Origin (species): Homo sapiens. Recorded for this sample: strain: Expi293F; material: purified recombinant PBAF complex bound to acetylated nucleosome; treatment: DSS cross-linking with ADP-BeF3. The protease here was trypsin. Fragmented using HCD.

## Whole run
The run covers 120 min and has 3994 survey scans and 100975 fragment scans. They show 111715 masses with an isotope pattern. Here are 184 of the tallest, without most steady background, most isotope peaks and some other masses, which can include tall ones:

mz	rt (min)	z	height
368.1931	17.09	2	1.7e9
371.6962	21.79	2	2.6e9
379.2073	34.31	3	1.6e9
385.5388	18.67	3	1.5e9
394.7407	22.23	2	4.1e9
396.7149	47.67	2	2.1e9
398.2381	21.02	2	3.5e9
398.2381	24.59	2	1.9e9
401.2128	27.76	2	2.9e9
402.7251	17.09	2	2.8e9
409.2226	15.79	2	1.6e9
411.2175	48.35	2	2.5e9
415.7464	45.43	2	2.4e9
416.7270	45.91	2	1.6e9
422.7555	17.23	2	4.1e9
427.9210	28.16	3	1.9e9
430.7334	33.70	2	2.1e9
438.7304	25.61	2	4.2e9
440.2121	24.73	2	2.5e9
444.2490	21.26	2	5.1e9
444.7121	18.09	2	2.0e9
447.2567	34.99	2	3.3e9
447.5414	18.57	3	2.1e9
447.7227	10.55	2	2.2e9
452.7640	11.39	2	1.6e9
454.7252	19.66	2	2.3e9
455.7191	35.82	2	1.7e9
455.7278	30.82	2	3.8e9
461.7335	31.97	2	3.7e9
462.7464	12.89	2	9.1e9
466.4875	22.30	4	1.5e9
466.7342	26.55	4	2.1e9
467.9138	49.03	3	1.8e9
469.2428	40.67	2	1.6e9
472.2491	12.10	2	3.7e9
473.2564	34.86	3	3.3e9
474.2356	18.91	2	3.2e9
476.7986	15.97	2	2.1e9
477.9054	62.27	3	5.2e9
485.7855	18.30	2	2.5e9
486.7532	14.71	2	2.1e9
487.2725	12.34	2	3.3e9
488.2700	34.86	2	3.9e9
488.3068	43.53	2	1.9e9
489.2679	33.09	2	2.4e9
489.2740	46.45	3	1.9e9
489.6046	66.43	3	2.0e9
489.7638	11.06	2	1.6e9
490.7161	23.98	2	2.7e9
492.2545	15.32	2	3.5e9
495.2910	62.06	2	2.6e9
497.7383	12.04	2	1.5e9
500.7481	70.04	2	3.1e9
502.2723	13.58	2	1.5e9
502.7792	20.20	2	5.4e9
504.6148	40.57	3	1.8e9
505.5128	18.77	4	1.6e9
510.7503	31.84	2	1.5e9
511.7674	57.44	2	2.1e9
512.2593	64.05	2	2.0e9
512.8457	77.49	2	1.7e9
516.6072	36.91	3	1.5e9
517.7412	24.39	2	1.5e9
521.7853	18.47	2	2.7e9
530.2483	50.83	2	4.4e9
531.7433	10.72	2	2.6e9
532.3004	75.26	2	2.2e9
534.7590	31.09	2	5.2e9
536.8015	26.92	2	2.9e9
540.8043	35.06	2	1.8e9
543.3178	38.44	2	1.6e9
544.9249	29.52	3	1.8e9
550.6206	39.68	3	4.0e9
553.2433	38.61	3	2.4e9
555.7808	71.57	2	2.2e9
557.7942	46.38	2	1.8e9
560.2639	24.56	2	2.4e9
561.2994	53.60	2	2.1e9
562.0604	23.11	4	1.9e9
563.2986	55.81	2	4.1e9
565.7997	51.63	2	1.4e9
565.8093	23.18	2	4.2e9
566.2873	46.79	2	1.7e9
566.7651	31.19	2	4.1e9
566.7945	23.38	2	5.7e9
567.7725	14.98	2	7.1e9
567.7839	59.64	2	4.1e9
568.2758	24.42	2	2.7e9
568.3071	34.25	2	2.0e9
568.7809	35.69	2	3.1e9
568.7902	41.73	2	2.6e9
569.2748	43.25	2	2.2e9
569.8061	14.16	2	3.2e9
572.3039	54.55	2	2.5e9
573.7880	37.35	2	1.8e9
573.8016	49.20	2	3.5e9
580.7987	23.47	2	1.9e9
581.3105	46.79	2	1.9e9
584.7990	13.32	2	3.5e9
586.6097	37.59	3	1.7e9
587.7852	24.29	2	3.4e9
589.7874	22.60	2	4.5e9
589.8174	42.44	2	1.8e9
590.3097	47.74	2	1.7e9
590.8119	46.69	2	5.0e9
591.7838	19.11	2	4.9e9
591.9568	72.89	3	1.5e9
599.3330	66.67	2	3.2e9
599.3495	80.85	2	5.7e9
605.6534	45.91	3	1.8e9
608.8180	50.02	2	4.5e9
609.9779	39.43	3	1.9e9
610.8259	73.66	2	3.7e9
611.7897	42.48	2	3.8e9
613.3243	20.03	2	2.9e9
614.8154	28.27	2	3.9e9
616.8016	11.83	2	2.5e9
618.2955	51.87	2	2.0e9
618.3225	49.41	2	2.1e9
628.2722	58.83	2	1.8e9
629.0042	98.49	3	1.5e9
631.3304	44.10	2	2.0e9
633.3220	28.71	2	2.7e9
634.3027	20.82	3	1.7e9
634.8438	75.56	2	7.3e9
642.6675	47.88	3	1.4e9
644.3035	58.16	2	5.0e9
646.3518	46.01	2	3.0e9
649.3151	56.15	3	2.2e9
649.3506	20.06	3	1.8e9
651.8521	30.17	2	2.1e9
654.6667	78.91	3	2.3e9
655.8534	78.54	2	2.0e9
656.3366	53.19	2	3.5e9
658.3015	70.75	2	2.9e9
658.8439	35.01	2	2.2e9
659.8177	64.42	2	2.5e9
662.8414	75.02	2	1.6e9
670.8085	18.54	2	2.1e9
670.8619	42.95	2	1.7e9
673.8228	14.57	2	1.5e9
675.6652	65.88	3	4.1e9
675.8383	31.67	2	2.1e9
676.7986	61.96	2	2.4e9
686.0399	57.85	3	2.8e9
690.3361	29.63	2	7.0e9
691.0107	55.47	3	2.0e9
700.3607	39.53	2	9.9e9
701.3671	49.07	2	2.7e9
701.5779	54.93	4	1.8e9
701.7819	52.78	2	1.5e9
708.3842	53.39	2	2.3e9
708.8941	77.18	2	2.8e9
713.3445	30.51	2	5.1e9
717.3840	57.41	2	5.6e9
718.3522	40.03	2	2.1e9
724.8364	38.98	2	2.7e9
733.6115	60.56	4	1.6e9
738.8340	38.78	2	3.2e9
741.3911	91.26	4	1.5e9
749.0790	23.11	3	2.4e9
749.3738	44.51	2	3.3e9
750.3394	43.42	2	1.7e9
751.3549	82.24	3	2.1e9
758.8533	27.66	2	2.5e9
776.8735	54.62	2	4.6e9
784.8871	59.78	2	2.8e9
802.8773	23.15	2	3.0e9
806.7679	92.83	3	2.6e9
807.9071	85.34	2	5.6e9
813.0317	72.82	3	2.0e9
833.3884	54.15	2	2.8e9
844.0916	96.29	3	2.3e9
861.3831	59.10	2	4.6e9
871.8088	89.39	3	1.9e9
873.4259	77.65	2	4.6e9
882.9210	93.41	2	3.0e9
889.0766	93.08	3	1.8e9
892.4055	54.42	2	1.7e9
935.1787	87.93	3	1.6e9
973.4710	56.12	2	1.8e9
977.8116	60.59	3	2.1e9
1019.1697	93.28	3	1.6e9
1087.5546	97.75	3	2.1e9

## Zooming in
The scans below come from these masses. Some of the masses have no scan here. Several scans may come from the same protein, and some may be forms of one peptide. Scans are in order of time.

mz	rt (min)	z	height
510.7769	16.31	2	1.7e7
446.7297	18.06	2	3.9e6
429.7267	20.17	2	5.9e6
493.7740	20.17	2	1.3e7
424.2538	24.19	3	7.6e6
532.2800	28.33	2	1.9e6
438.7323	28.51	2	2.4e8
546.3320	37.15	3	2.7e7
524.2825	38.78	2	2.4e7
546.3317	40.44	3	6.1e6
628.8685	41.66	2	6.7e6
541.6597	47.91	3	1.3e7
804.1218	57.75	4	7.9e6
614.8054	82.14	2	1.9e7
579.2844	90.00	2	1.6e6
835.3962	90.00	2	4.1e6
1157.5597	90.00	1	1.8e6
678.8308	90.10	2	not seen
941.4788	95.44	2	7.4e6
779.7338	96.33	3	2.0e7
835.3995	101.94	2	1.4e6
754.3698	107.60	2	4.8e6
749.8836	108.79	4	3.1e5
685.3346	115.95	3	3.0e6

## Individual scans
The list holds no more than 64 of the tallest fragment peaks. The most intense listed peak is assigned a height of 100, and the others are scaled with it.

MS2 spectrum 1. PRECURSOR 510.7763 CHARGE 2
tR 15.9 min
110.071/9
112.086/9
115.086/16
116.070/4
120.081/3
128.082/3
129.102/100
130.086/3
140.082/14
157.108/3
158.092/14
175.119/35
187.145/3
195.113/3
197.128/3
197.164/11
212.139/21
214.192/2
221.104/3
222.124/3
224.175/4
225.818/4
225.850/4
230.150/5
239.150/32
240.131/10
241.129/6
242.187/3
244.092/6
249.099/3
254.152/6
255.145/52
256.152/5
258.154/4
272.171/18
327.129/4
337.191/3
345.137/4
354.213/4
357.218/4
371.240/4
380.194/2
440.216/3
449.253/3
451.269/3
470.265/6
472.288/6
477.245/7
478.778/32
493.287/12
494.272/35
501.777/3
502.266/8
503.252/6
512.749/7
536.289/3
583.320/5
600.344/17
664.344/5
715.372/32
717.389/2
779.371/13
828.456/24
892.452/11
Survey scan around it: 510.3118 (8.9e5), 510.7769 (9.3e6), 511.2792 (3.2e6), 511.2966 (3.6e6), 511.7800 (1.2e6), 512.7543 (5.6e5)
Sequences that fit:
- KLDQTIM[Oxidation]R: confident
From: SWI/SNF-related matrix-associated actin-dependent regulator of chromatin subfamily D member 1 (SMARCD1, Q96GM5) (or a close relative)
Annotation: 112.086 immonium R-NH3, 157.108 y(1)-H2O, 158.092 y(1)-NH3, 175.119 y(1), 214.192 a(2), 224.175 b(2)-H2O, 242.187 b(2), 258.154 y(2)-CH4SO, 357.218 b(3), 371.240 y(3)-CH4SO, 472.288 y(4)-CH4SO, 478.778 prec-CH4SO²⁺, 501.777 prec-H2O²⁺, 502.266 prec-NH3²⁺, 536.289 y(4), 600.344 y(5)-CH4SO, 664.344 y(5), 715.372 y(6)-CH4SO, 779.371 y(6), 828.456 y(7)-CH4SO, 892.452 y(7)

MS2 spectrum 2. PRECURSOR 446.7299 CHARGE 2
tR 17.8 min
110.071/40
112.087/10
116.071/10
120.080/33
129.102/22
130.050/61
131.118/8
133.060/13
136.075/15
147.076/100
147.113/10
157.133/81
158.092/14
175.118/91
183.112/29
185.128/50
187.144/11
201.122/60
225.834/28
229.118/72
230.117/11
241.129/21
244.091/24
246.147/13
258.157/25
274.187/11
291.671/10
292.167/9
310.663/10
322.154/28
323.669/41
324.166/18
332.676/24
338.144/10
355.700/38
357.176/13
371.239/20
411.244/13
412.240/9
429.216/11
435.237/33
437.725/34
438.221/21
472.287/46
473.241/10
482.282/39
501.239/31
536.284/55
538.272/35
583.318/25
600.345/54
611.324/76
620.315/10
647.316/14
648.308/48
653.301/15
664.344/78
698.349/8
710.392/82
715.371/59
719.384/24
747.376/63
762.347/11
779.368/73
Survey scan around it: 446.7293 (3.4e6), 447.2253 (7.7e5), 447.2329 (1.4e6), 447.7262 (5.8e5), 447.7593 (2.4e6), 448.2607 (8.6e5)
Relative to scan 1, this peptide measures about 128.09 Da lighter. Recurring here: scan 1's y(1), y(4), y(5) and y(6).
Sequences that fit:
- LDQTIM[Oxidation]R: confident
From: SWI/SNF-related matrix-associated actin-dependent regulator of chromatin subfamily D member 1 (SMARCD1, Q96GM5) (or a close relative)
Annotation: 112.087 immonium R-NH3, 158.092 y(1)-NH3, 175.118 y(1), 201.122 a(2), 229.118 b(2), 258.157 y(2)-CH4SO, 322.154 y(2), 323.669 y(5)-H2O²⁺, 332.676 y(5)²⁺, 357.176 b(3), 371.239 y(3)-CH4SO, 435.237 y(3), 437.725 prec-H2O²⁺, 438.221 prec-NH3²⁺, 472.287 y(4)-CH4SO, 536.284 y(4), 600.345 y(5)-CH4SO, 647.316 y(5)-NH3, 664.344 y(5), 715.371 y(6)-CH4SO, 762.347 y(6)-NH3, 779.368 y(6)

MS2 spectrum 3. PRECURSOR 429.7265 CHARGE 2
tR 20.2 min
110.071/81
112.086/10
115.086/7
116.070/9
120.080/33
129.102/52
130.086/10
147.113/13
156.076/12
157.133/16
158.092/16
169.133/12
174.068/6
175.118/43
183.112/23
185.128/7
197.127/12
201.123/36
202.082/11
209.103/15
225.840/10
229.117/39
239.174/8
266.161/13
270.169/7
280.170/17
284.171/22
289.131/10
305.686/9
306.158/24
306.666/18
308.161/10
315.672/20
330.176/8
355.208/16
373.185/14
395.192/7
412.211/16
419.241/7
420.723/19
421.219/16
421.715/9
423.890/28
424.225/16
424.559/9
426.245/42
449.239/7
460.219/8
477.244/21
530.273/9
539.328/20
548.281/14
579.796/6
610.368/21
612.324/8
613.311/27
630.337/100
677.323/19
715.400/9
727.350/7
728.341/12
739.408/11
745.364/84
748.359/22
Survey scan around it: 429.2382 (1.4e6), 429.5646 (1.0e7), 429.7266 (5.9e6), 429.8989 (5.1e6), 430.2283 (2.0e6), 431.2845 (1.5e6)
Against scan 2, this peptide measures about 34.01 Da lighter. Shared peaks include that scan's b(2) and y(1). Moved by the same mass, divided by the ion's charge: that scan's y(5) to 630.337, y(5)²⁺ to 315.672, y(6) to 745.364.
Sequences that fit:
- LDQT[Dehydrated]IMR: probable
From: SWI/SNF-related matrix-associated actin-dependent regulator of chromatin subfamily D member 1 (SMARCD1, Q96GM5) (or a close relative)
Annotation: 112.086 immonium R-NH3, 158.092 y(1)-NH3, 169.133 internal T[Dehydrated]I-CO, 175.118 y(1), 197.127 internal T[Dehydrated]I, 201.123 a(2), 229.117 b(2), 289.131 y(2)-NH3, 306.158 y(2), 306.666 y(5)-H2O²⁺, 315.672 y(5)²⁺, 373.185 y(6)²⁺, 419.241 y(3), 420.723 prec-H2O²⁺, 612.324 y(5)-H2O, 613.311 y(5)-NH3, 630.337 y(5), 727.350 y(6)-H2O, 728.341 y(6)-NH3, 745.364 y(6)

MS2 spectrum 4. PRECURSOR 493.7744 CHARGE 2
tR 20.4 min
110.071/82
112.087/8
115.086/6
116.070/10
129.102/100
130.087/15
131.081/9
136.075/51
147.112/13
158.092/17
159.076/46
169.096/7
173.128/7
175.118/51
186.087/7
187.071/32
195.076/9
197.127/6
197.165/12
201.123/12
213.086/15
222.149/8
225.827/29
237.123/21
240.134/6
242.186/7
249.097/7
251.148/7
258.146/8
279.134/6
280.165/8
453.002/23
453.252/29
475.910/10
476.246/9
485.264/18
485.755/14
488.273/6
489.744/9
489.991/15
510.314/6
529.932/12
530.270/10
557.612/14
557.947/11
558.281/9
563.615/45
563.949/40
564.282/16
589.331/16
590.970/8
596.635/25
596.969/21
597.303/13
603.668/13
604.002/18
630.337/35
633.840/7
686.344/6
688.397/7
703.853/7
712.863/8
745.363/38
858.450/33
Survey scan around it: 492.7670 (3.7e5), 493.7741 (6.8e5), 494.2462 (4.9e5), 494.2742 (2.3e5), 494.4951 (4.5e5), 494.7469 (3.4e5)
Compared with scan 3, the neutral mass is about 128.10 Da heavier. Recurring here: that scan's y(1), y(5) and y(6).
Sequences that fit:
- KLDQT[Dehydrated]IMR: likely
From: SWI/SNF-related matrix-associated actin-dependent regulator of chromatin subfamily D member 1 (SMARCD1, Q96GM5) (or a close relative), if the peptide is right
Annotation: 112.087 immonium R-NH3, 158.092 y(1)-NH3, 175.118 y(1), 242.186 b(2), 630.337 y(5), 745.363 y(6), 858.450 y(7)

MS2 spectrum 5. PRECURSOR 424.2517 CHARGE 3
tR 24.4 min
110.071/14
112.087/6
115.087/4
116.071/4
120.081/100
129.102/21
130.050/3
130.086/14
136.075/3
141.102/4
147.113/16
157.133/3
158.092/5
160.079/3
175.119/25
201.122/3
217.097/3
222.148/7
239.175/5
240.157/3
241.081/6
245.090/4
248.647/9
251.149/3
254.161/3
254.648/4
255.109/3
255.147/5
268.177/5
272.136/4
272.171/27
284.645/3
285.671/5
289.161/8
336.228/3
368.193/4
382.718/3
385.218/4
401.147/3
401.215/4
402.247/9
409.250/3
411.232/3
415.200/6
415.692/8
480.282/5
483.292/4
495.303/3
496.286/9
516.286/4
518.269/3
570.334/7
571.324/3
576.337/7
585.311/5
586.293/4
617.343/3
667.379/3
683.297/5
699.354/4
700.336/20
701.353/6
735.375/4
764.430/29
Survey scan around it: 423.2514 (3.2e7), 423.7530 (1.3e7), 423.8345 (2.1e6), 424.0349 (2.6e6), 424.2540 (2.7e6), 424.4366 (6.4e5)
Sequences that fit:
- KRLD[Carbamidomethyl]IQEALK: unlikely
- K[Carbamidomethyl]RLDIQEALK: unlikely
The fragments leave the site open.
From: SWI/SNF-related matrix-associated actin-dependent regulator of chromatin subfamily D member 1 (SMARCD1, Q96GM5), if the peptide is right
Annotation, taking the likeliest candidate: 112.087 immonium R-NH3, 129.102 y(1)-H2O, 130.086 y(1)-NH3, 147.113 y(1), 268.177 b(2)-NH3, 285.671 b(4)²⁺, 570.334 b(4)

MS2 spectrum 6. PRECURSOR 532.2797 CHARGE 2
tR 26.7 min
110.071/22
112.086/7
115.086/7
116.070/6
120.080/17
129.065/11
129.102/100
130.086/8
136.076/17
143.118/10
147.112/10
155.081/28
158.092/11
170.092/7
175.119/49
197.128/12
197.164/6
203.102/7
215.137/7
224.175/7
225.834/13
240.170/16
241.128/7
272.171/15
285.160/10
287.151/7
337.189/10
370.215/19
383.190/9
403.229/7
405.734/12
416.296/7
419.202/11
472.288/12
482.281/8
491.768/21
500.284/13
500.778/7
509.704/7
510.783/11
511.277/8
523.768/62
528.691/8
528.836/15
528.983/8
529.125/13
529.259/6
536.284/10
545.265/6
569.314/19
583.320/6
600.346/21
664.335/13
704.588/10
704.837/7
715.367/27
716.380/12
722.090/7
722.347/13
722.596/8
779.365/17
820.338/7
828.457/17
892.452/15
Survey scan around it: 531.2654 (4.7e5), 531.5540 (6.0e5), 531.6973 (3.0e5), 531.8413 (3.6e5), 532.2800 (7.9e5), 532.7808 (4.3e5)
Relative to scan 1, the neutral mass is about 43.01 Da heavier. Shared peaks include that scan's y(1), y(4), y(5), y(6) and y(7).
Sequences that fit:
- [Carbamyl]-KLDQTIM[Oxidation]R: probable
From: SWI/SNF-related matrix-associated actin-dependent regulator of chromatin subfamily D member 1 (SMARCD1, Q96GM5) (or a close relative)
Annotation: 112.086 immonium R-NH3, 158.092 y(1)-NH3, 175.119 y(1), 383.190 b(3)-NH3, 472.288 y(4)-CH4SO, 500.284 prec-CH4SO²⁺, 523.768 prec-NH3²⁺, 536.284 y(4), 600.346 y(5)-CH4SO, 664.335 y(5), 715.367 y(6)-CH4SO, 779.365 y(6), 828.457 y(7)-CH4SO, 892.452 y(7)

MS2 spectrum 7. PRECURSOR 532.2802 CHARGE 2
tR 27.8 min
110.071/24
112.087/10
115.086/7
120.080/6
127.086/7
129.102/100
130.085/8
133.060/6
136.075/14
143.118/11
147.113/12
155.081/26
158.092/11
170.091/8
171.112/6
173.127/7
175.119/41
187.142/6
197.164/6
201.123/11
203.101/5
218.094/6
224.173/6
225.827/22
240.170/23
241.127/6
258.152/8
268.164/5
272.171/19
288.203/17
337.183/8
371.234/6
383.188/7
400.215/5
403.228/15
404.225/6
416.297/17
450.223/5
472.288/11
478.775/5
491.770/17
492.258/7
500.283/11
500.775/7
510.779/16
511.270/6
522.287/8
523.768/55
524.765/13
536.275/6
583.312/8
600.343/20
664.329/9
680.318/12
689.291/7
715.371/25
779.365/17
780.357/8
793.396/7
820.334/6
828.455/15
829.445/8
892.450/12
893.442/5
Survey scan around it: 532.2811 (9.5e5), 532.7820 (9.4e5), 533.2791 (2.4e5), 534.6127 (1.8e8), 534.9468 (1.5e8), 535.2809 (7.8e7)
The same precursor as scan 6. The peaks in common include that scan's y(1), y(4), y(6) and y(7).
Sequences that fit:
- [Carbamyl]-KLDQTIM[Oxidation]R: probable
From: SWI/SNF-related matrix-associated actin-dependent regulator of chromatin subfamily D member 1 (SMARCD1, Q96GM5) (or a close relative)
Annotation: 112.087 immonium R-NH3, 158.092 y(1)-NH3, 175.119 y(1), 258.152 y(2)-CH4SO, 268.164 b(2)-NH3, 371.234 y(3)-CH4SO, 383.188 b(3)-NH3, 400.215 b(3), 500.283 prec-CH4SO²⁺, 523.768 prec-NH3²⁺, 536.275 y(4), 600.343 y(5)-CH4SO, 715.371 y(6)-CH4SO, 779.365 y(6), 828.455 y(7)-CH4SO, 892.450 y(7)

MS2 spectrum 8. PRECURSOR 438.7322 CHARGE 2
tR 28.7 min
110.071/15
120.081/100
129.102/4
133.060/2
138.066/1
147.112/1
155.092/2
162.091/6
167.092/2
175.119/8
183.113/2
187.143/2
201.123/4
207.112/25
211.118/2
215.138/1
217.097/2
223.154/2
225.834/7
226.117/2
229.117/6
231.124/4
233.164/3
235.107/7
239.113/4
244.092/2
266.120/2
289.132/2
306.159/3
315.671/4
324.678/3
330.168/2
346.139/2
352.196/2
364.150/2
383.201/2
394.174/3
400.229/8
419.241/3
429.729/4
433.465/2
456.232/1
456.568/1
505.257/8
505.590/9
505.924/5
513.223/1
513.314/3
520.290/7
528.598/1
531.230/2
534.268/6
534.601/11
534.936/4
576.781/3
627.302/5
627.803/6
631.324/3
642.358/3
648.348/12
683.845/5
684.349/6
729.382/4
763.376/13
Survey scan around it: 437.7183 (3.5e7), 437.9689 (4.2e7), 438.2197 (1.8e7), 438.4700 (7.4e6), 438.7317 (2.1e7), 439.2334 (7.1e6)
Against scan 2, the neutral mass is about 16.00 Da lighter. Recurring here: that scan's b(2) and y(1). Shifted by that mass, divided by the ion's charge: that scan's y(2) to 306.159, y(3) to 419.241, y(4) to 520.290, y(5) to 648.348, y(5)²⁺ to 324.678.
Sequences that fit:
- LDQTIMR: confident
From: SWI/SNF-related matrix-associated actin-dependent regulator of chromatin subfamily D member 1 (SMARCD1, Q96GM5) (or a close relative)
Annotation: 175.119 y(1), 201.123 a(2), 229.117 b(2), 289.132 y(2)-NH3, 306.159 y(2), 315.671 y(5)-H2O²⁺, 324.678 y(5)²⁺, 419.241 y(3), 429.729 prec-H2O²⁺, 520.290 y(4), 631.324 y(5)-NH3, 648.348 y(5), 763.376 y(6)
Likely co-fragmented peptide: FSEIPQR (2+, m/z 438.73): 235.107 b(2), 364.150 b(3), 400.229 y(3), 513.314 y(4), 642.358 y(5), 729.382 y(6)

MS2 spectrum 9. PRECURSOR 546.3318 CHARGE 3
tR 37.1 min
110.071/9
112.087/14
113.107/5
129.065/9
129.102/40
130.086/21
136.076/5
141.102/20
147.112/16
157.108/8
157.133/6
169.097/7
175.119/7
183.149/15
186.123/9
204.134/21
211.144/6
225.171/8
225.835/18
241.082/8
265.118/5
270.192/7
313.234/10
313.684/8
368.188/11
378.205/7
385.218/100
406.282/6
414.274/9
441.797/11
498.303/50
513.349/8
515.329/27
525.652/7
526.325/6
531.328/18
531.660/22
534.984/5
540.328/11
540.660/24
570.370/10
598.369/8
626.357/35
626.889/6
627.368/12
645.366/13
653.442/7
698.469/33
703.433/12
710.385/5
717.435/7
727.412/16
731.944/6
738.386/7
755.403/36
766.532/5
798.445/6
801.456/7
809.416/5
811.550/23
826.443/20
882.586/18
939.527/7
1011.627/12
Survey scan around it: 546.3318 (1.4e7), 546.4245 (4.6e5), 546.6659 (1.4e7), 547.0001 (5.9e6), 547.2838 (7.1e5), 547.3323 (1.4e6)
Sequences that fit: no peptide assigned

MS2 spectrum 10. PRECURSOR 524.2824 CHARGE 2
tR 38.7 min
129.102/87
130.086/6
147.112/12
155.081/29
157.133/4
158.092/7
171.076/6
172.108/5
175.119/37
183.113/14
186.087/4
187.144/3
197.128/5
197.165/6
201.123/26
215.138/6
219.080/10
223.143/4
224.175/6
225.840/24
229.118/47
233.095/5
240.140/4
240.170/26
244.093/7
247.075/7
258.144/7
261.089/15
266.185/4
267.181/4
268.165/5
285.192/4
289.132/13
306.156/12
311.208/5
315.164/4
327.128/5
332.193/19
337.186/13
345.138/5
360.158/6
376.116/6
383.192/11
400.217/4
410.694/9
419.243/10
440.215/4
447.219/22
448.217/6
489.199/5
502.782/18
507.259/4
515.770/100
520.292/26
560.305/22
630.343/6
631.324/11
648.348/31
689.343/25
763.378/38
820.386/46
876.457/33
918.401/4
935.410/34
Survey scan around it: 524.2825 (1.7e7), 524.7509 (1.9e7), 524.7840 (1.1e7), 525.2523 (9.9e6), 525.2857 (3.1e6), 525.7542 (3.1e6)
Relative to scan 6, the neutral mass is about 15.99 Da lighter. Recurring here: that scan's y(1). Moved by the same mass: scan 6's y(4) to 520.292, y(5) to 648.348, y(6) to 763.378, y(7) to 876.457.
Sequences that fit:
- [Carbamyl]-KLDQTIMR: probable
From: SWI/SNF-related matrix-associated actin-dependent regulator of chromatin subfamily D member 1 (SMARCD1, Q96GM5) (or a close relative)
Annotation: 158.092 y(1)-NH3, 172.108 b(1), 175.119 y(1), 267.181 b(2)-H2O, 268.165 b(2)-NH3, 285.192 b(2), 289.132 y(2)-NH3, 306.156 y(2), 315.164 b(5)²⁺, 327.128 internal DQT-H2O, 345.138 internal DQT, 383.192 b(3)-NH3, 400.217 b(3), 419.243 y(3), 515.770 prec-NH3²⁺, 520.292 y(4), 630.343 y(5)-H2O, 631.324 y(5)-NH3, 648.348 y(5), 763.378 y(6), 876.457 y(7)

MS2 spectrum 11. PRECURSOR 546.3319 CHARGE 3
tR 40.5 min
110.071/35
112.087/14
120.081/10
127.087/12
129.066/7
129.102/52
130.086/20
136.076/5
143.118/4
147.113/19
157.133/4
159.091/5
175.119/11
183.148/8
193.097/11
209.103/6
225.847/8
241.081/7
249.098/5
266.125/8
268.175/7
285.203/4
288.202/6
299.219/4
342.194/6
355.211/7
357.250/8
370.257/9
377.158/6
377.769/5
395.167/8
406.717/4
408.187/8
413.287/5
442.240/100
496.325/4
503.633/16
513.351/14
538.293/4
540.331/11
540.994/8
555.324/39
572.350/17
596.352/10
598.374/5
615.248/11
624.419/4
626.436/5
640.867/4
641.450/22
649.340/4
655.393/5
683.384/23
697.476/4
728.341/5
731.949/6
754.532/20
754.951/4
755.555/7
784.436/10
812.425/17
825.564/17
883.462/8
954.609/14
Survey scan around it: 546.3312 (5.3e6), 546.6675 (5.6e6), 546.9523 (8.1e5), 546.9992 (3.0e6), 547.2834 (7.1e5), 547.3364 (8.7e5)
Sequences that fit:
- [Carbamidomethyl]-RLDIQEALKRPIK: possible
- RLD[Carbamidomethyl]IQEALKRPIK: unlikely
The fragments leave the site open.
From: SWI/SNF-related matrix-associated actin-dependent regulator of chromatin subfamily D member 1 (SMARCD1, Q96GM5), if the peptide is right
Annotation, taking the likeliest candidate: 112.087 immonium R-NH3, 129.102 y(1)-H2O, 130.086 y(1)-NH3, 147.113 y(1), 285.203 internal KR, 299.219 a(2), 342.194 b(5)²⁺, 357.250 y(3), 377.769 y(6)²⁺, 406.717 b(6)²⁺, 413.287 y(7)²⁺, 442.240 b(3), 496.325 y(4)-NH3, 513.351 y(4), 538.293 b(4)-NH3, 540.331 prec-H2O³⁺, 555.324 b(4), 598.374 y(10)²⁺, 624.419 y(5)-NH3, 641.450 y(5), 683.384 b(5), 754.532 y(6), 784.436 a(6), 812.425 b(6), 825.564 y(7), 883.462 b(7), 954.609 y(8)

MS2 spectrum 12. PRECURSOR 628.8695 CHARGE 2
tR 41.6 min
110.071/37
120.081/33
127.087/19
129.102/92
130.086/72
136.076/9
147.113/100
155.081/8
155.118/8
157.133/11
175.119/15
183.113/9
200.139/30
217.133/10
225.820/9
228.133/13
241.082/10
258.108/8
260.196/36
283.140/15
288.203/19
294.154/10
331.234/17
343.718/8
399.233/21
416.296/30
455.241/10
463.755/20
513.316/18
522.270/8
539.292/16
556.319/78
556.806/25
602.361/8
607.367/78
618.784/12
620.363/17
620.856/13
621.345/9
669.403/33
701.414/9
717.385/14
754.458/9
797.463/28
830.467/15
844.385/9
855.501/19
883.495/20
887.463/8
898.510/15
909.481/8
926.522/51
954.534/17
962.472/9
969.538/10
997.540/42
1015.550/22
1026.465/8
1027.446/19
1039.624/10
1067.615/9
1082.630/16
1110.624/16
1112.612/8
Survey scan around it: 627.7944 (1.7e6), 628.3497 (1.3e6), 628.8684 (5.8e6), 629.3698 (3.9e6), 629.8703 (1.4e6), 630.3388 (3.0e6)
Sequences that fit:
- K[Carbamyl]RLDIQEALK: possible
- [Carbamyl]-KRLDIQEALK: unlikely
The fragments leave the site open.
From: SWI/SNF-related matrix-associated actin-dependent regulator of chromatin subfamily D member 1 (SMARCD1, Q96GM5)
Annotation, taking the likeliest candidate: 129.102 y(1)-H2O, 130.086 y(1)-NH3, 147.113 y(1), 258.108 internal QE, 260.196 y(2), 331.234 y(3), 399.233 b(6)²⁺, 455.241 b(7)-NH3²⁺, 463.755 b(7)²⁺, 539.292 b(4)-NH3, 556.319 b(4), 669.403 b(5), 701.414 y(6), 797.463 b(6), 909.481 b(7)-NH3, 997.540 b(8), 1067.615 y(9)-H2O, 1082.630 a(9), 1110.624 b(9)

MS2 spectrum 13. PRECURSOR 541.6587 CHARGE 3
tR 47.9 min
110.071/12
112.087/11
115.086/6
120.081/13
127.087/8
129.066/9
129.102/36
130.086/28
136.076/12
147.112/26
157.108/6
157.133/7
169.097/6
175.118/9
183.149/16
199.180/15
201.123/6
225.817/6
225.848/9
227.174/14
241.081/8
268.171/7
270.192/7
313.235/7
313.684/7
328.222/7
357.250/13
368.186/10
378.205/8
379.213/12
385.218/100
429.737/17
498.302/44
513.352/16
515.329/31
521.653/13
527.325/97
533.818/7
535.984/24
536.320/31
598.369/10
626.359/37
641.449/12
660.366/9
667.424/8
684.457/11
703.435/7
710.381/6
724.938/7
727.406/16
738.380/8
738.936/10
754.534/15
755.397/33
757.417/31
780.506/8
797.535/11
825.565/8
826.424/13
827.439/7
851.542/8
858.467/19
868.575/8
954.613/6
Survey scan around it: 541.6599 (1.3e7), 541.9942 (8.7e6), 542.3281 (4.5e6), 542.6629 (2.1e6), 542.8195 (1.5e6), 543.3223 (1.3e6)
Sequences that fit:
- RLDIQEALK[Carbamyl]RPIK: probable
From: SWI/SNF-related matrix-associated actin-dependent regulator of chromatin subfamily D member 1 (SMARCD1, Q96GM5)
Annotation: 112.087 immonium R-NH3, 127.087 b(2)-NH3²⁺, 129.102 y(1)-H2O, 130.086 y(1)-NH3, 147.112 y(1), 270.192 b(2), 313.684 b(5)²⁺, 357.250 y(3), 378.205 b(6)²⁺, 385.218 b(3), 498.302 b(4), 513.352 y(4), 535.984 prec-NH3³⁺, 536.320 prec-NH3³⁺ M+1, 598.369 a(5), 626.359 b(5), 667.424 y(5)-NH3, 684.457 y(5), 724.938 y(12)-H2O²⁺, 727.406 a(6), 738.380 b(6)-NH3, 738.936 b(12)²⁺, 755.397 b(6), 780.506 y(6)-NH3, 797.535 y(6), 851.542 y(7)-NH3, 868.575 y(7)

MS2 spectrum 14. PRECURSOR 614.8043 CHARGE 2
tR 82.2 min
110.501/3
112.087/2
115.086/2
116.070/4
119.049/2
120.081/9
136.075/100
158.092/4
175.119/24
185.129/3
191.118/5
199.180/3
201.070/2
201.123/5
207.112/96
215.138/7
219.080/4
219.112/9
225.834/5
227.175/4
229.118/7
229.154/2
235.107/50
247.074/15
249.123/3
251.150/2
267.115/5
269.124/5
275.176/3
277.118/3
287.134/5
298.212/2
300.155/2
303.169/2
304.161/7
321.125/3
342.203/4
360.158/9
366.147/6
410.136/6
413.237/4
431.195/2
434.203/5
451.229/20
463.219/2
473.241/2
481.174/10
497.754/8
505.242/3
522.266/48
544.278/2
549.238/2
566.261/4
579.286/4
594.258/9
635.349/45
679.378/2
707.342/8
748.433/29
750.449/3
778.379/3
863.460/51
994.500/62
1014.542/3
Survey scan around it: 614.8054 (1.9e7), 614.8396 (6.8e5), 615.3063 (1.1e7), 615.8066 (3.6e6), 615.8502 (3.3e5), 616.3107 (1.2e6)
Sequences that fit:
- AYMDLLAFER: confident
From: SWI/SNF-related matrix-associated actin-dependent regulator of chromatin subfamily D member 1 (SMARCD1, Q96GM5) (or a close relative)
Annotation: 112.087 immonium R-NH3, 120.081 immonium F, 136.075 immonium Y, 158.092 y(1)-NH3, 175.119 y(1), 185.129 internal LA, 191.118 internal AF-CO, 199.180 internal LL-CO, 201.123 internal DL-CO, 207.112 a(2), 219.080 internal MD-CO, 219.112 internal AF, 227.175 internal LL, 229.118 internal DL, 235.107 b(2), 247.074 internal MD, 249.123 internal FE-CO, 277.118 internal FE, 287.134 y(2)-NH3, 298.212 internal LLA, 304.161 y(2), 342.203 internal DLL, 360.158 internal MDL, 366.147 b(3), 410.136 internal YMD, 413.237 internal DLLA, 434.203 y(3)-NH3, 451.229 y(3), 473.241 internal MDLL, 481.174 b(4), 497.754 y(8)²⁺, 505.242 y(4)-NH3, 522.266 y(4), 566.261 a(5), 579.286 y(9)²⁺, 594.258 b(5), 635.349 y(5), 707.342 b(6), 748.433 y(6), 778.379 b(7), 863.460 y(7), 994.500 y(8)

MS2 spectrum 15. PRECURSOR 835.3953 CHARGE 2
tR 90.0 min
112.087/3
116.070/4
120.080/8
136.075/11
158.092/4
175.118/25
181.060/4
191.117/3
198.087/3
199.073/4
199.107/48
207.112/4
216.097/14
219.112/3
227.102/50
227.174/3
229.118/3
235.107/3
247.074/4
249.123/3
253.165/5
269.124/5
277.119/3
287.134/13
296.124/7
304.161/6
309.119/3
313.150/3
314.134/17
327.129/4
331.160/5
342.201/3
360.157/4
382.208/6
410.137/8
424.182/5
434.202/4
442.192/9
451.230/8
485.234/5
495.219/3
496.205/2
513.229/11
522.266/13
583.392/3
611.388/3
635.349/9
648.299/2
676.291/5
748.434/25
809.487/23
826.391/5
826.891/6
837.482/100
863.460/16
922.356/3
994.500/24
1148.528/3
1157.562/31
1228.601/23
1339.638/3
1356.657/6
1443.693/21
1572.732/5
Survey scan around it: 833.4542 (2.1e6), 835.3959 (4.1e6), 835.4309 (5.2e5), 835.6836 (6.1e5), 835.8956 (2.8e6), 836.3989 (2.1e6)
Relative to scan 14, this peptide measures about 441.18 Da heavier. Shared peaks include that scan's y(1), y(2), y(3), y(4), y(5), y(6), y(7) and y(8). Shifted by that mass: that scan's b(2) to 676.291 (b(6) here), b(4) to 922.356 (b(8) here), b(6) to 1148.528 (b(10) here).
Sequences that fit:
- PESQAYMDLLAFER: confident
From: SWI/SNF-related matrix-associated actin-dependent regulator of chromatin subfamily D member 1 (SMARCD1, Q96GM5) (or a close relative)
Annotation: 112.087 immonium R-NH3, 120.080 immonium F, 136.075 immonium Y, 158.092 y(1)-NH3, 175.118 y(1), 191.117 internal AF-CO, 198.087 internal SQ-H2O, 199.107 a(2), 207.112 internal AY-CO, 216.097 internal SQ, 219.112 internal AF, 227.102 b(2), 227.174 internal LL, 229.118 internal DL, 235.107 internal AY, 247.074 internal MD, 249.123 internal FE-CO, 277.119 internal FE, 287.134 y(2)-NH3, 296.124 b(3)-H2O, 304.161 y(2), 314.134 b(3), 342.201 internal DLL, 360.157 internal MDL, 410.137 internal YMD, 424.182 b(4)-H2O, 434.202 y(3)-NH3, 442.192 b(4), 451.230 y(3), 485.234 a(5), 495.219 b(5)-H2O, 496.205 b(5)-NH3, 513.229 b(5), 522.266 y(4), 635.349 y(5), 648.299 a(6), 676.291 b(6), 748.434 y(6), 826.391 prec-H2O²⁺, 826.891 prec-H2O²⁺ M+1, 863.460 y(7), 922.356 b(8), 994.500 y(8), 1148.528 b(10), 1157.562 y(9), 1228.601 y(10), 1339.638 y(11)-NH3, 1356.657 y(11), 1443.693 y(12), 1572.732 y(13)

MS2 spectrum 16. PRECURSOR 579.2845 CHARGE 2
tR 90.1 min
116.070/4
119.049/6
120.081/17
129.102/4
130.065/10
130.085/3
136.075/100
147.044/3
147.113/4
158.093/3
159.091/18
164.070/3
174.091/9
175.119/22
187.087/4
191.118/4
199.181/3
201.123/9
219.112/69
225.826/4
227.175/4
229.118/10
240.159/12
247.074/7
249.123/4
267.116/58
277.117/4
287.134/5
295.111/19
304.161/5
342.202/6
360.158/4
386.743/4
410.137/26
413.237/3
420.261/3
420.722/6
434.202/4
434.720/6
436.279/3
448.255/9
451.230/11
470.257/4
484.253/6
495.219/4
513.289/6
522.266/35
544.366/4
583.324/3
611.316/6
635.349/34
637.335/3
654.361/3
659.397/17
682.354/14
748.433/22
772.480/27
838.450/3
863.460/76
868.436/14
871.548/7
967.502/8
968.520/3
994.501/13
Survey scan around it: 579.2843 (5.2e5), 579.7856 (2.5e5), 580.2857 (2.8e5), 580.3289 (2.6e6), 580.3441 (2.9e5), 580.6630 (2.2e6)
Against scan 14, the neutral mass is about 71.04 Da lighter. Shared peaks include that scan's y(1), y(2), y(3), y(4), y(5), y(6), y(7) and y(8). Shifted by that mass: that scan's b(3) to 295.111 (b(2) here), b(4) to 410.137 (b(3) here).
Sequences that fit:
- YMDLLAFER: confident
From: SWI/SNF-related matrix-associated actin-dependent regulator of chromatin subfamily D member 1 (SMARCD1, Q96GM5) (or a close relative)
Annotation: 120.081 immonium F, 136.075 immonium Y, 158.093 y(1)-NH3, 175.119 y(1), 191.118 internal AF-CO, 199.181 internal LL-CO, 201.123 internal DL-CO, 219.112 internal AF, 227.175 internal LL, 229.118 internal DL, 247.074 internal MD, 249.123 internal FE-CO, 267.116 a(2), 277.117 internal FE, 287.134 y(2)-NH3, 295.111 b(2), 304.161 y(2), 342.202 internal DLL, 360.158 internal MDL, 410.137 b(3), 413.237 internal DLLA, 434.202 y(3)-NH3, 451.230 y(3), 522.266 y(4), 635.349 y(5), 748.433 y(6), 863.460 y(7), 994.501 y(8)

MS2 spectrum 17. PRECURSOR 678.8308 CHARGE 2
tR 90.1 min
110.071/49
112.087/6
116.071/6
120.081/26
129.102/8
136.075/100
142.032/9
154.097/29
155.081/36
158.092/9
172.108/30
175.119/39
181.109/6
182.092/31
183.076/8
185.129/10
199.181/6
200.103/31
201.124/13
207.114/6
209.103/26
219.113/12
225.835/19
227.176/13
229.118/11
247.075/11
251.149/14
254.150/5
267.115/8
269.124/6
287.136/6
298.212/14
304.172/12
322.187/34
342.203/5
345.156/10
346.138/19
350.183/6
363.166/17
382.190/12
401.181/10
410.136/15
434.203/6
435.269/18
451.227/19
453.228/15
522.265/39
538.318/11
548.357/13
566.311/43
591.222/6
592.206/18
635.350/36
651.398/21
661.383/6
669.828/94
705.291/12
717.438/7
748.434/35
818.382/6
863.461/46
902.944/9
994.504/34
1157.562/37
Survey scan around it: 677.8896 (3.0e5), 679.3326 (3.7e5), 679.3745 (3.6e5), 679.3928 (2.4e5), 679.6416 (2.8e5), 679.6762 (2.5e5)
Against scan 14, the neutral mass is about 128.05 Da heavier. The peaks in common include scan 14's y(1), y(3), y(4), y(5), y(6), y(7) and y(8). Moved by the same mass: scan 14's b(2) to 363.166 (b(3) here).
Sequences that fit:
- QAYMDLLAFER: confident
From: SWI/SNF-related matrix-associated actin-dependent regulator of chromatin subfamily D member 1 (SMARCD1, Q96GM5) (or a close relative)
Annotation: 112.087 immonium R-NH3, 120.081 immonium F, 136.075 immonium Y, 158.092 y(1)-NH3, 172.108 a(2), 175.119 y(1), 182.092 b(2)-H2O, 183.076 b(2)-NH3, 185.129 internal LA, 199.181 internal LL-CO, 200.103 b(2), 201.124 internal DL-CO, 219.113 internal AF, 227.176 internal LL, 229.118 internal DL, 247.075 internal MD, 287.136 y(2)-NH3, 298.212 internal LLA, 342.203 internal DLL, 345.156 b(3)-H2O, 346.138 b(3)-NH3, 363.166 b(3), 410.136 internal YMD, 434.203 y(3)-NH3, 451.227 y(3), 522.265 y(4), 591.222 b(5)-H2O, 592.206 b(5)-NH3, 635.350 y(5), 669.828 prec-H2O²⁺, 705.291 b(6)-NH3, 748.434 y(6), 863.461 y(7), 994.504 y(8), 1157.562 y(9)

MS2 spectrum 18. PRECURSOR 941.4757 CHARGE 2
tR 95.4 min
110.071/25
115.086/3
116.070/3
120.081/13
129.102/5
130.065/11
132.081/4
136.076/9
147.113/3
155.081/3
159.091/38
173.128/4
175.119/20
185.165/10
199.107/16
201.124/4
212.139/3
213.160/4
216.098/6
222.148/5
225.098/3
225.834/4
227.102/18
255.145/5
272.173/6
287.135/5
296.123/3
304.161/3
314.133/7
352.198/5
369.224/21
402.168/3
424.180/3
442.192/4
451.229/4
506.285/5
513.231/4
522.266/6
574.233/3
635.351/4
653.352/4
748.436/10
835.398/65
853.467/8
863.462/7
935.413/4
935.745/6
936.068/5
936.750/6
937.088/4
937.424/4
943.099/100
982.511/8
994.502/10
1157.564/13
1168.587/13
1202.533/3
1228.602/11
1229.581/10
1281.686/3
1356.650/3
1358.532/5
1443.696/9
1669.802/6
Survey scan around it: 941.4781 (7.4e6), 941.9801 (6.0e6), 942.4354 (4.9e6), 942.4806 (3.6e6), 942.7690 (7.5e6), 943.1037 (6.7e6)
Compared with scan 15, this peptide measures about 212.16 Da heavier. Shared peaks include scan 15's y(5), y(6), y(7), y(8), y(9), y(10), y(11) and y(12).
Sequences that fit:
- LVPESQAYMDLLAFER: confident
From: SWI/SNF-related matrix-associated actin-dependent regulator of chromatin subfamily D member 1 (SMARCD1, Q96GM5) (or a close relative)
Annotation: 120.081 immonium F, 136.076 immonium Y, 175.119 y(1), 185.165 a(2), 213.160 b(2), 287.135 y(2)-NH3, 296.123 internal PES-H2O, 304.161 y(2), 314.133 internal PES, 442.192 internal PESQ, 451.229 y(3), 513.231 internal PESQA, 522.266 y(4), 635.351 y(5), 748.436 y(6), 835.398 y(14)²⁺, 863.462 y(7), 994.502 y(8), 1157.564 y(9), 1228.602 y(10), 1229.581 b(11)-H2O, 1356.650 y(11), 1443.696 y(12), 1669.802 y(14)

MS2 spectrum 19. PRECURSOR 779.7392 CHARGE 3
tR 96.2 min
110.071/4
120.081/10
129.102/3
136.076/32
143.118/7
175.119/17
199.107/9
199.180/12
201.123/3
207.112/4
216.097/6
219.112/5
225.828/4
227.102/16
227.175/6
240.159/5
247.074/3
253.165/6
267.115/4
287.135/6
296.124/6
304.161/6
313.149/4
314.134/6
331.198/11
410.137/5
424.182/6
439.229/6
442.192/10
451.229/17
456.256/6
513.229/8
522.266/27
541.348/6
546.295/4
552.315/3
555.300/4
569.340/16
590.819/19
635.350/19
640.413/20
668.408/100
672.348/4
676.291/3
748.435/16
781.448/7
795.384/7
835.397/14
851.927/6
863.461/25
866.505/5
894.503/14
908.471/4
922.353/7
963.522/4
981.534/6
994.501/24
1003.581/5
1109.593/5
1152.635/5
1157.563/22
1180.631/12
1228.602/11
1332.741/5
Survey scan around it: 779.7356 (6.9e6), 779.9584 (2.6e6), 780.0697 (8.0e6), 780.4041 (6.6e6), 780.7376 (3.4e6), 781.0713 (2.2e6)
Sequences that fit:
- [Carbamidomethyl]-IRELVPESQAYMDLLAFER: unlikely
- IRE[Carbamidomethyl]LVPESQAYMDLLAFER: unlikely
The fragments leave the site open.
From: SWI/SNF-related matrix-associated actin-dependent regulator of chromatin subfamily D member 1 (SMARCD1, Q96GM5) (or a close relative), if the peptide is right
Annotation, taking the likeliest candidate: 120.081 immonium F, 136.076 immonium Y, 143.118 a(1), 175.119 y(1), 199.107 internal PE-CO, 199.180 internal LL-CO, 216.097 internal SQ, 219.112 internal AF, 227.102 internal PE, 227.175 internal LL, 247.074 internal MD, 287.135 y(2)-NH3, 296.124 internal PES-H2O, 304.161 y(2), 314.134 internal PES, 410.137 internal YMD, 439.229 b(3)-NH3, 442.192 internal PESQ, 451.229 y(3), 456.256 b(3), 513.229 internal PESQA, 522.266 y(4), 541.348 a(4), 546.295 b(9)-H2O²⁺, 552.315 b(4)-NH3, 555.300 b(9)²⁺, 569.340 b(4), 590.819 b(10)²⁺, 635.350 y(5), 640.413 a(5), 668.408 b(5), 672.348 b(11)²⁺, 676.291 internal PESQAY, 748.435 y(6), 795.384 b(13)²⁺, 835.397 y(14)²⁺, 851.927 b(14)²⁺, 863.461 y(7), 866.505 a(7), 894.503 b(7), 908.471 b(15)²⁺, 963.522 b(8)-H2O, 981.534 b(8), 994.501 y(8), 1109.593 b(9), 1152.635 a(10), 1157.563 y(9), 1180.631 b(10), 1228.602 y(10)

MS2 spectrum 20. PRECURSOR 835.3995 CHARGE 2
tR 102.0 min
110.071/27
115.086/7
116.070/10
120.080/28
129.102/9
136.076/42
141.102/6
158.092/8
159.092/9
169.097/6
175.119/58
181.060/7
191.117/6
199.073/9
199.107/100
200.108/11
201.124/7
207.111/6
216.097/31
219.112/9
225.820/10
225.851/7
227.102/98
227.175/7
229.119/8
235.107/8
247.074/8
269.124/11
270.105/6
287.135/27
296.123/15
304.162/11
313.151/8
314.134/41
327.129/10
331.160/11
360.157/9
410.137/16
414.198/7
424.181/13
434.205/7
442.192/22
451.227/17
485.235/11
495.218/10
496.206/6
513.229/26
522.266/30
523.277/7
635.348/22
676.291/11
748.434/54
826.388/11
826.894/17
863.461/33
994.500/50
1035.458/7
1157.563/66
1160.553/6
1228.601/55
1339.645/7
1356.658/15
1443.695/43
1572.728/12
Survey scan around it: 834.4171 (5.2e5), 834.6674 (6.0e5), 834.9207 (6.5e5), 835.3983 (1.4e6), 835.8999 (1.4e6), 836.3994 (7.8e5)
Same precursor as scan 15, but 12 min later. Shared peaks include that scan's y(6), y(7), y(8), y(9), y(10), y(11), y(12) and y(13).
Sequences that fit:
- PESQAYMDLLAFER: confident
From: SWI/SNF-related matrix-associated actin-dependent regulator of chromatin subfamily D member 1 (SMARCD1, Q96GM5) (or a close relative)
Annotation: 120.080 immonium F, 136.076 immonium Y, 158.092 y(1)-NH3, 175.119 y(1), 191.117 internal AF-CO, 199.107 a(2), 201.124 internal DL-CO, 207.111 internal AY-CO, 216.097 internal SQ, 219.112 internal AF, 227.102 b(2), 227.175 internal LL, 229.119 internal DL, 235.107 internal AY, 247.074 internal MD, 287.135 y(2)-NH3, 296.123 b(3)-H2O, 304.162 y(2), 314.134 b(3), 360.157 internal MDL, 410.137 internal YMD, 414.198 a(4), 424.181 b(4)-H2O, 434.205 y(3)-NH3, 442.192 b(4), 451.227 y(3), 485.235 a(5), 495.218 b(5)-H2O, 496.206 b(5)-NH3, 513.229 b(5), 522.266 y(4), 635.348 y(5), 676.291 b(6), 748.434 y(6), 826.388 prec-H2O²⁺, 826.894 prec-H2O²⁺ M+1, 863.461 y(7), 994.500 y(8), 1157.563 y(9), 1228.601 y(10), 1356.658 y(11), 1443.695 y(12), 1572.728 y(13)

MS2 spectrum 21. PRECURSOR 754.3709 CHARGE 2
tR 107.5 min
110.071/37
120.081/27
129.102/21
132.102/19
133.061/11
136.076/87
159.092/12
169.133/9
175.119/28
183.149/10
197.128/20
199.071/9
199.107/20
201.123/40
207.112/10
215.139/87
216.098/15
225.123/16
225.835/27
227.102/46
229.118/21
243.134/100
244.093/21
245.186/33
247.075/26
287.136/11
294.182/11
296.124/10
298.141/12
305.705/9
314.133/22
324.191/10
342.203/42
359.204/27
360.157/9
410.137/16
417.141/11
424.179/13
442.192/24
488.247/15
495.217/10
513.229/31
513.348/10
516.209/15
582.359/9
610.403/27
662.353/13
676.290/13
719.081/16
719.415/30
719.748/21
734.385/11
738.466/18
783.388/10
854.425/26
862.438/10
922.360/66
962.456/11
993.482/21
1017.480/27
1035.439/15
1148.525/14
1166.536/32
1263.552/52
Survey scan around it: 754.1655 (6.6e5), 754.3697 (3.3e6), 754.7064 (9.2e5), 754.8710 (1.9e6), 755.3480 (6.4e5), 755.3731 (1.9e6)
Sequences that fit:
- ELVPESQAYMDLL: confident
From: SWI/SNF-related matrix-associated actin-dependent regulator of chromatin subfamily D member 1 (SMARCD1, Q96GM5) (or a close relative)
Annotation: 132.102 y(1), 136.076 immonium Y, 215.139 a(2), 225.123 b(2)-H2O, 243.134 b(2), 245.186 y(2), 287.136 internal SQA, 296.124 internal PES-H2O, 314.133 internal PES, 324.191 b(3)-H2O, 342.203 b(3), 360.157 internal MDL, 410.137 internal YMD, 442.192 internal PESQ, 513.229 internal PESQA, 676.290 internal PESQAY, 783.388 b(7), 854.425 b(8), 1017.480 b(9), 1148.525 b(10), 1166.536 y(10), 1263.552 b(11)

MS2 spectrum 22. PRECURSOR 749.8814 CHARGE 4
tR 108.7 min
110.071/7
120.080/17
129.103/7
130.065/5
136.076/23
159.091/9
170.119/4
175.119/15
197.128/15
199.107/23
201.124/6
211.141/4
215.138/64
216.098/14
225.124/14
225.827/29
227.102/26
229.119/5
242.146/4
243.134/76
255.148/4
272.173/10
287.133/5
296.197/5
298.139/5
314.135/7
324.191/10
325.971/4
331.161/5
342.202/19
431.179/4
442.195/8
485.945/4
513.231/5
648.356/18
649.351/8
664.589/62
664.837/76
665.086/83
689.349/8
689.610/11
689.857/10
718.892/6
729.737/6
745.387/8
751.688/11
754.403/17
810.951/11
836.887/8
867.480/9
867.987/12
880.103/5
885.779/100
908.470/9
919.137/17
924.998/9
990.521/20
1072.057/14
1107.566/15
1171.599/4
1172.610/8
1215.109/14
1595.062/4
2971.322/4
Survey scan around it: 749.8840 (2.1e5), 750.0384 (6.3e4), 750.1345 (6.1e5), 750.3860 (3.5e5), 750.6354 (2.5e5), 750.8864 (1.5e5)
Sequences that fit:
- ELVPESQAYMDLLAFERKLDQTIMR: confident
From: SWI/SNF-related matrix-associated actin-dependent regulator of chromatin subfamily D member 1 (SMARCD1, Q96GM5) (or a close relative)
Annotation: 120.080 immonium F, 136.076 immonium Y, 175.119 y(1), 197.128 internal VP, 199.107 internal PE-CO, 201.124 internal DL-CO, 215.138 a(2), 216.098 internal SQ, 225.124 b(2)-H2O, 227.102 internal PE, 229.119 internal DL, 243.134 b(2), 287.133 internal SQA, 314.135 internal PES, 324.191 b(3)-H2O, 342.202 b(3), 442.195 internal PESQ, 513.231 internal PESQA, 648.356 y(5), 664.589 y(22)⁴⁺, 664.837 y(22)⁴⁺ M+1, 665.086 y(22)⁴⁺ M+2, 689.349 y(23)⁴⁺, 718.892 y(11)²⁺, 745.387 b(19)³⁺, 754.403 y(12)²⁺, 810.951 y(13)²⁺, 867.480 y(14)²⁺, 867.987 y(14)²⁺ M+1, 885.779 y(22)³⁺, 924.998 y(15)²⁺, 990.521 y(16)²⁺, 1072.057 y(17)²⁺, 1107.566 y(18)²⁺, 1171.599 y(19)²⁺, 1215.109 y(20)²⁺

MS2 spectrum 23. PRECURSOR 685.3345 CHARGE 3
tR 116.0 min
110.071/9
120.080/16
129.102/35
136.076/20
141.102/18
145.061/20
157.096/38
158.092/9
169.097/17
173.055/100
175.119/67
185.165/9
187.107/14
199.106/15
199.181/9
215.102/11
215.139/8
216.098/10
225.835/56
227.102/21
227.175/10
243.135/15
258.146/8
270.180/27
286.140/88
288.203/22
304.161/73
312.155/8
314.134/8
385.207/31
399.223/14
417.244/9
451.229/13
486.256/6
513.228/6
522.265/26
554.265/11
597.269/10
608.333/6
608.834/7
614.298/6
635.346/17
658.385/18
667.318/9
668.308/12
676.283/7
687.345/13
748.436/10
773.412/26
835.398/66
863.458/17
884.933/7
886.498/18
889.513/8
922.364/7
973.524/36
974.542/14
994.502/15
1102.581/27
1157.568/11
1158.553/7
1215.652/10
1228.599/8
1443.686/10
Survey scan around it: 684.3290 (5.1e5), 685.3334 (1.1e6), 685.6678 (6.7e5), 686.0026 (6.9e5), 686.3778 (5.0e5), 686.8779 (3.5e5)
Relative to scan 18, the neutral mass is about 172.04 Da heavier. The peaks in common include scan 18's y(5), y(6), y(7), y(8), y(9), y(10), y(12) and y(14)²⁺. Moved by the same mass: scan 18's b(2) to 385.207 (b(3) here).
Sequences that fit:
- [Carbamyl]-ELVPESQAYMDLLAFER: probable
From: SWI/SNF-related matrix-associated actin-dependent regulator of chromatin subfamily D member 1 (SMARCD1, Q96GM5) (or a close relative)
Annotation: 120.080 immonium F, 136.076 immonium Y, 145.061 a(1), 158.092 y(1)-NH3, 173.055 b(1), 175.119 y(1), 199.106 internal PE-CO, 199.181 internal LL-CO, 216.098 internal SQ, 227.102 internal PE, 227.175 internal LL, 258.146 a(2), 286.140 b(2), 304.161 y(2), 314.134 internal PES, 385.207 b(3), 451.229 y(3), 513.228 internal PESQA, 522.265 y(4), 635.346 y(5), 748.436 y(6), 835.398 y(14)²⁺, 863.458 y(7), 884.933 y(15)²⁺, 994.502 y(8), 1157.568 y(9), 1228.599 y(10), 1443.686 y(12)

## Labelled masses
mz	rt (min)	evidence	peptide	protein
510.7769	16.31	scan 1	KLDQTIM[Oxidation]R	SMARCD1 (or a close relative)
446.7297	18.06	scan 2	LDQTIM[Oxidation]R	SMARCD1 (or a close relative)
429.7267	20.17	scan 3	LDQT[Dehydrated]IMR	SMARCD1 (or a close relative)
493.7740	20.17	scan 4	KLDQT[Dehydrated]IMR (uncertain)	SMARCD1 (or a close relative), if the peptide is right
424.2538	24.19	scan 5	KRLD[Carbamidomethyl]IQEALK (only a guess)	SMARCD1, if the peptide is right
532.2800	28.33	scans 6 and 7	[Carbamyl]-KLDQTIM[Oxidation]R	SMARCD1 (or a close relative)
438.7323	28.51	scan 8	LDQTIMR	SMARCD1 (or a close relative)
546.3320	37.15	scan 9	unknown	-
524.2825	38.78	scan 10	[Carbamyl]-KLDQTIMR	SMARCD1 (or a close relative)
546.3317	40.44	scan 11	[Carbamidomethyl]-RLDIQEALKRPIK (uncertain)	SMARCD1, if the peptide is right
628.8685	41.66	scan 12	K[Carbamyl]RLDIQEALK (site uncertain)	SMARCD1
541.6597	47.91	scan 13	RLDIQEALK[Carbamyl]RPIK	SMARCD1
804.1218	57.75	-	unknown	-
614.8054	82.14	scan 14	AYMDLLAFER	SMARCD1 (or a close relative)
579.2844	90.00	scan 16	YMDLLAFER	SMARCD1 (or a close relative)
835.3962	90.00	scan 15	PESQAYMDLLAFER	SMARCD1 (or a close relative)
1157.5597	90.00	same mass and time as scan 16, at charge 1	YMDLLAFER	SMARCD1 (or a close relative)
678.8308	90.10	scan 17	QAYMDLLAFER	SMARCD1 (or a close relative)
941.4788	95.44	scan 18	LVPESQAYMDLLAFER	SMARCD1 (or a close relative)
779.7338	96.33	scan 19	[Carbamidomethyl]-IRELVPESQAYMDLLAFER (only a guess)	SMARCD1 (or a close relative), if the peptide is right
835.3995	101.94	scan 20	PESQAYMDLLAFER	SMARCD1 (or a close relative)
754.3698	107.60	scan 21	ELVPESQAYMDLL	SMARCD1 (or a close relative)
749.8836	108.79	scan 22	ELVPESQAYMDLLAFERKLDQTIMR	SMARCD1 (or a close relative)
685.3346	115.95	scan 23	[Carbamyl]-ELVPESQAYMDLLAFER	SMARCD1 (or a close relative)

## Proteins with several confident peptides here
- Scans 1, 2, 3, 6, 7, 8, 10, 12, 13, 14, 15, 16, 17, 18, 20, 21, 22 and 23: 12 peptides of SWI/SNF-related matrix-associated actin-dependent regulator of chromatin subfamily D member 1 (SMARCD1, Q96GM5). These scans cover residues 139-177 of its 515 residues. 10 of the peptides could also come from a close relative. Scans 4, 5, 11 and 19 may belong here too.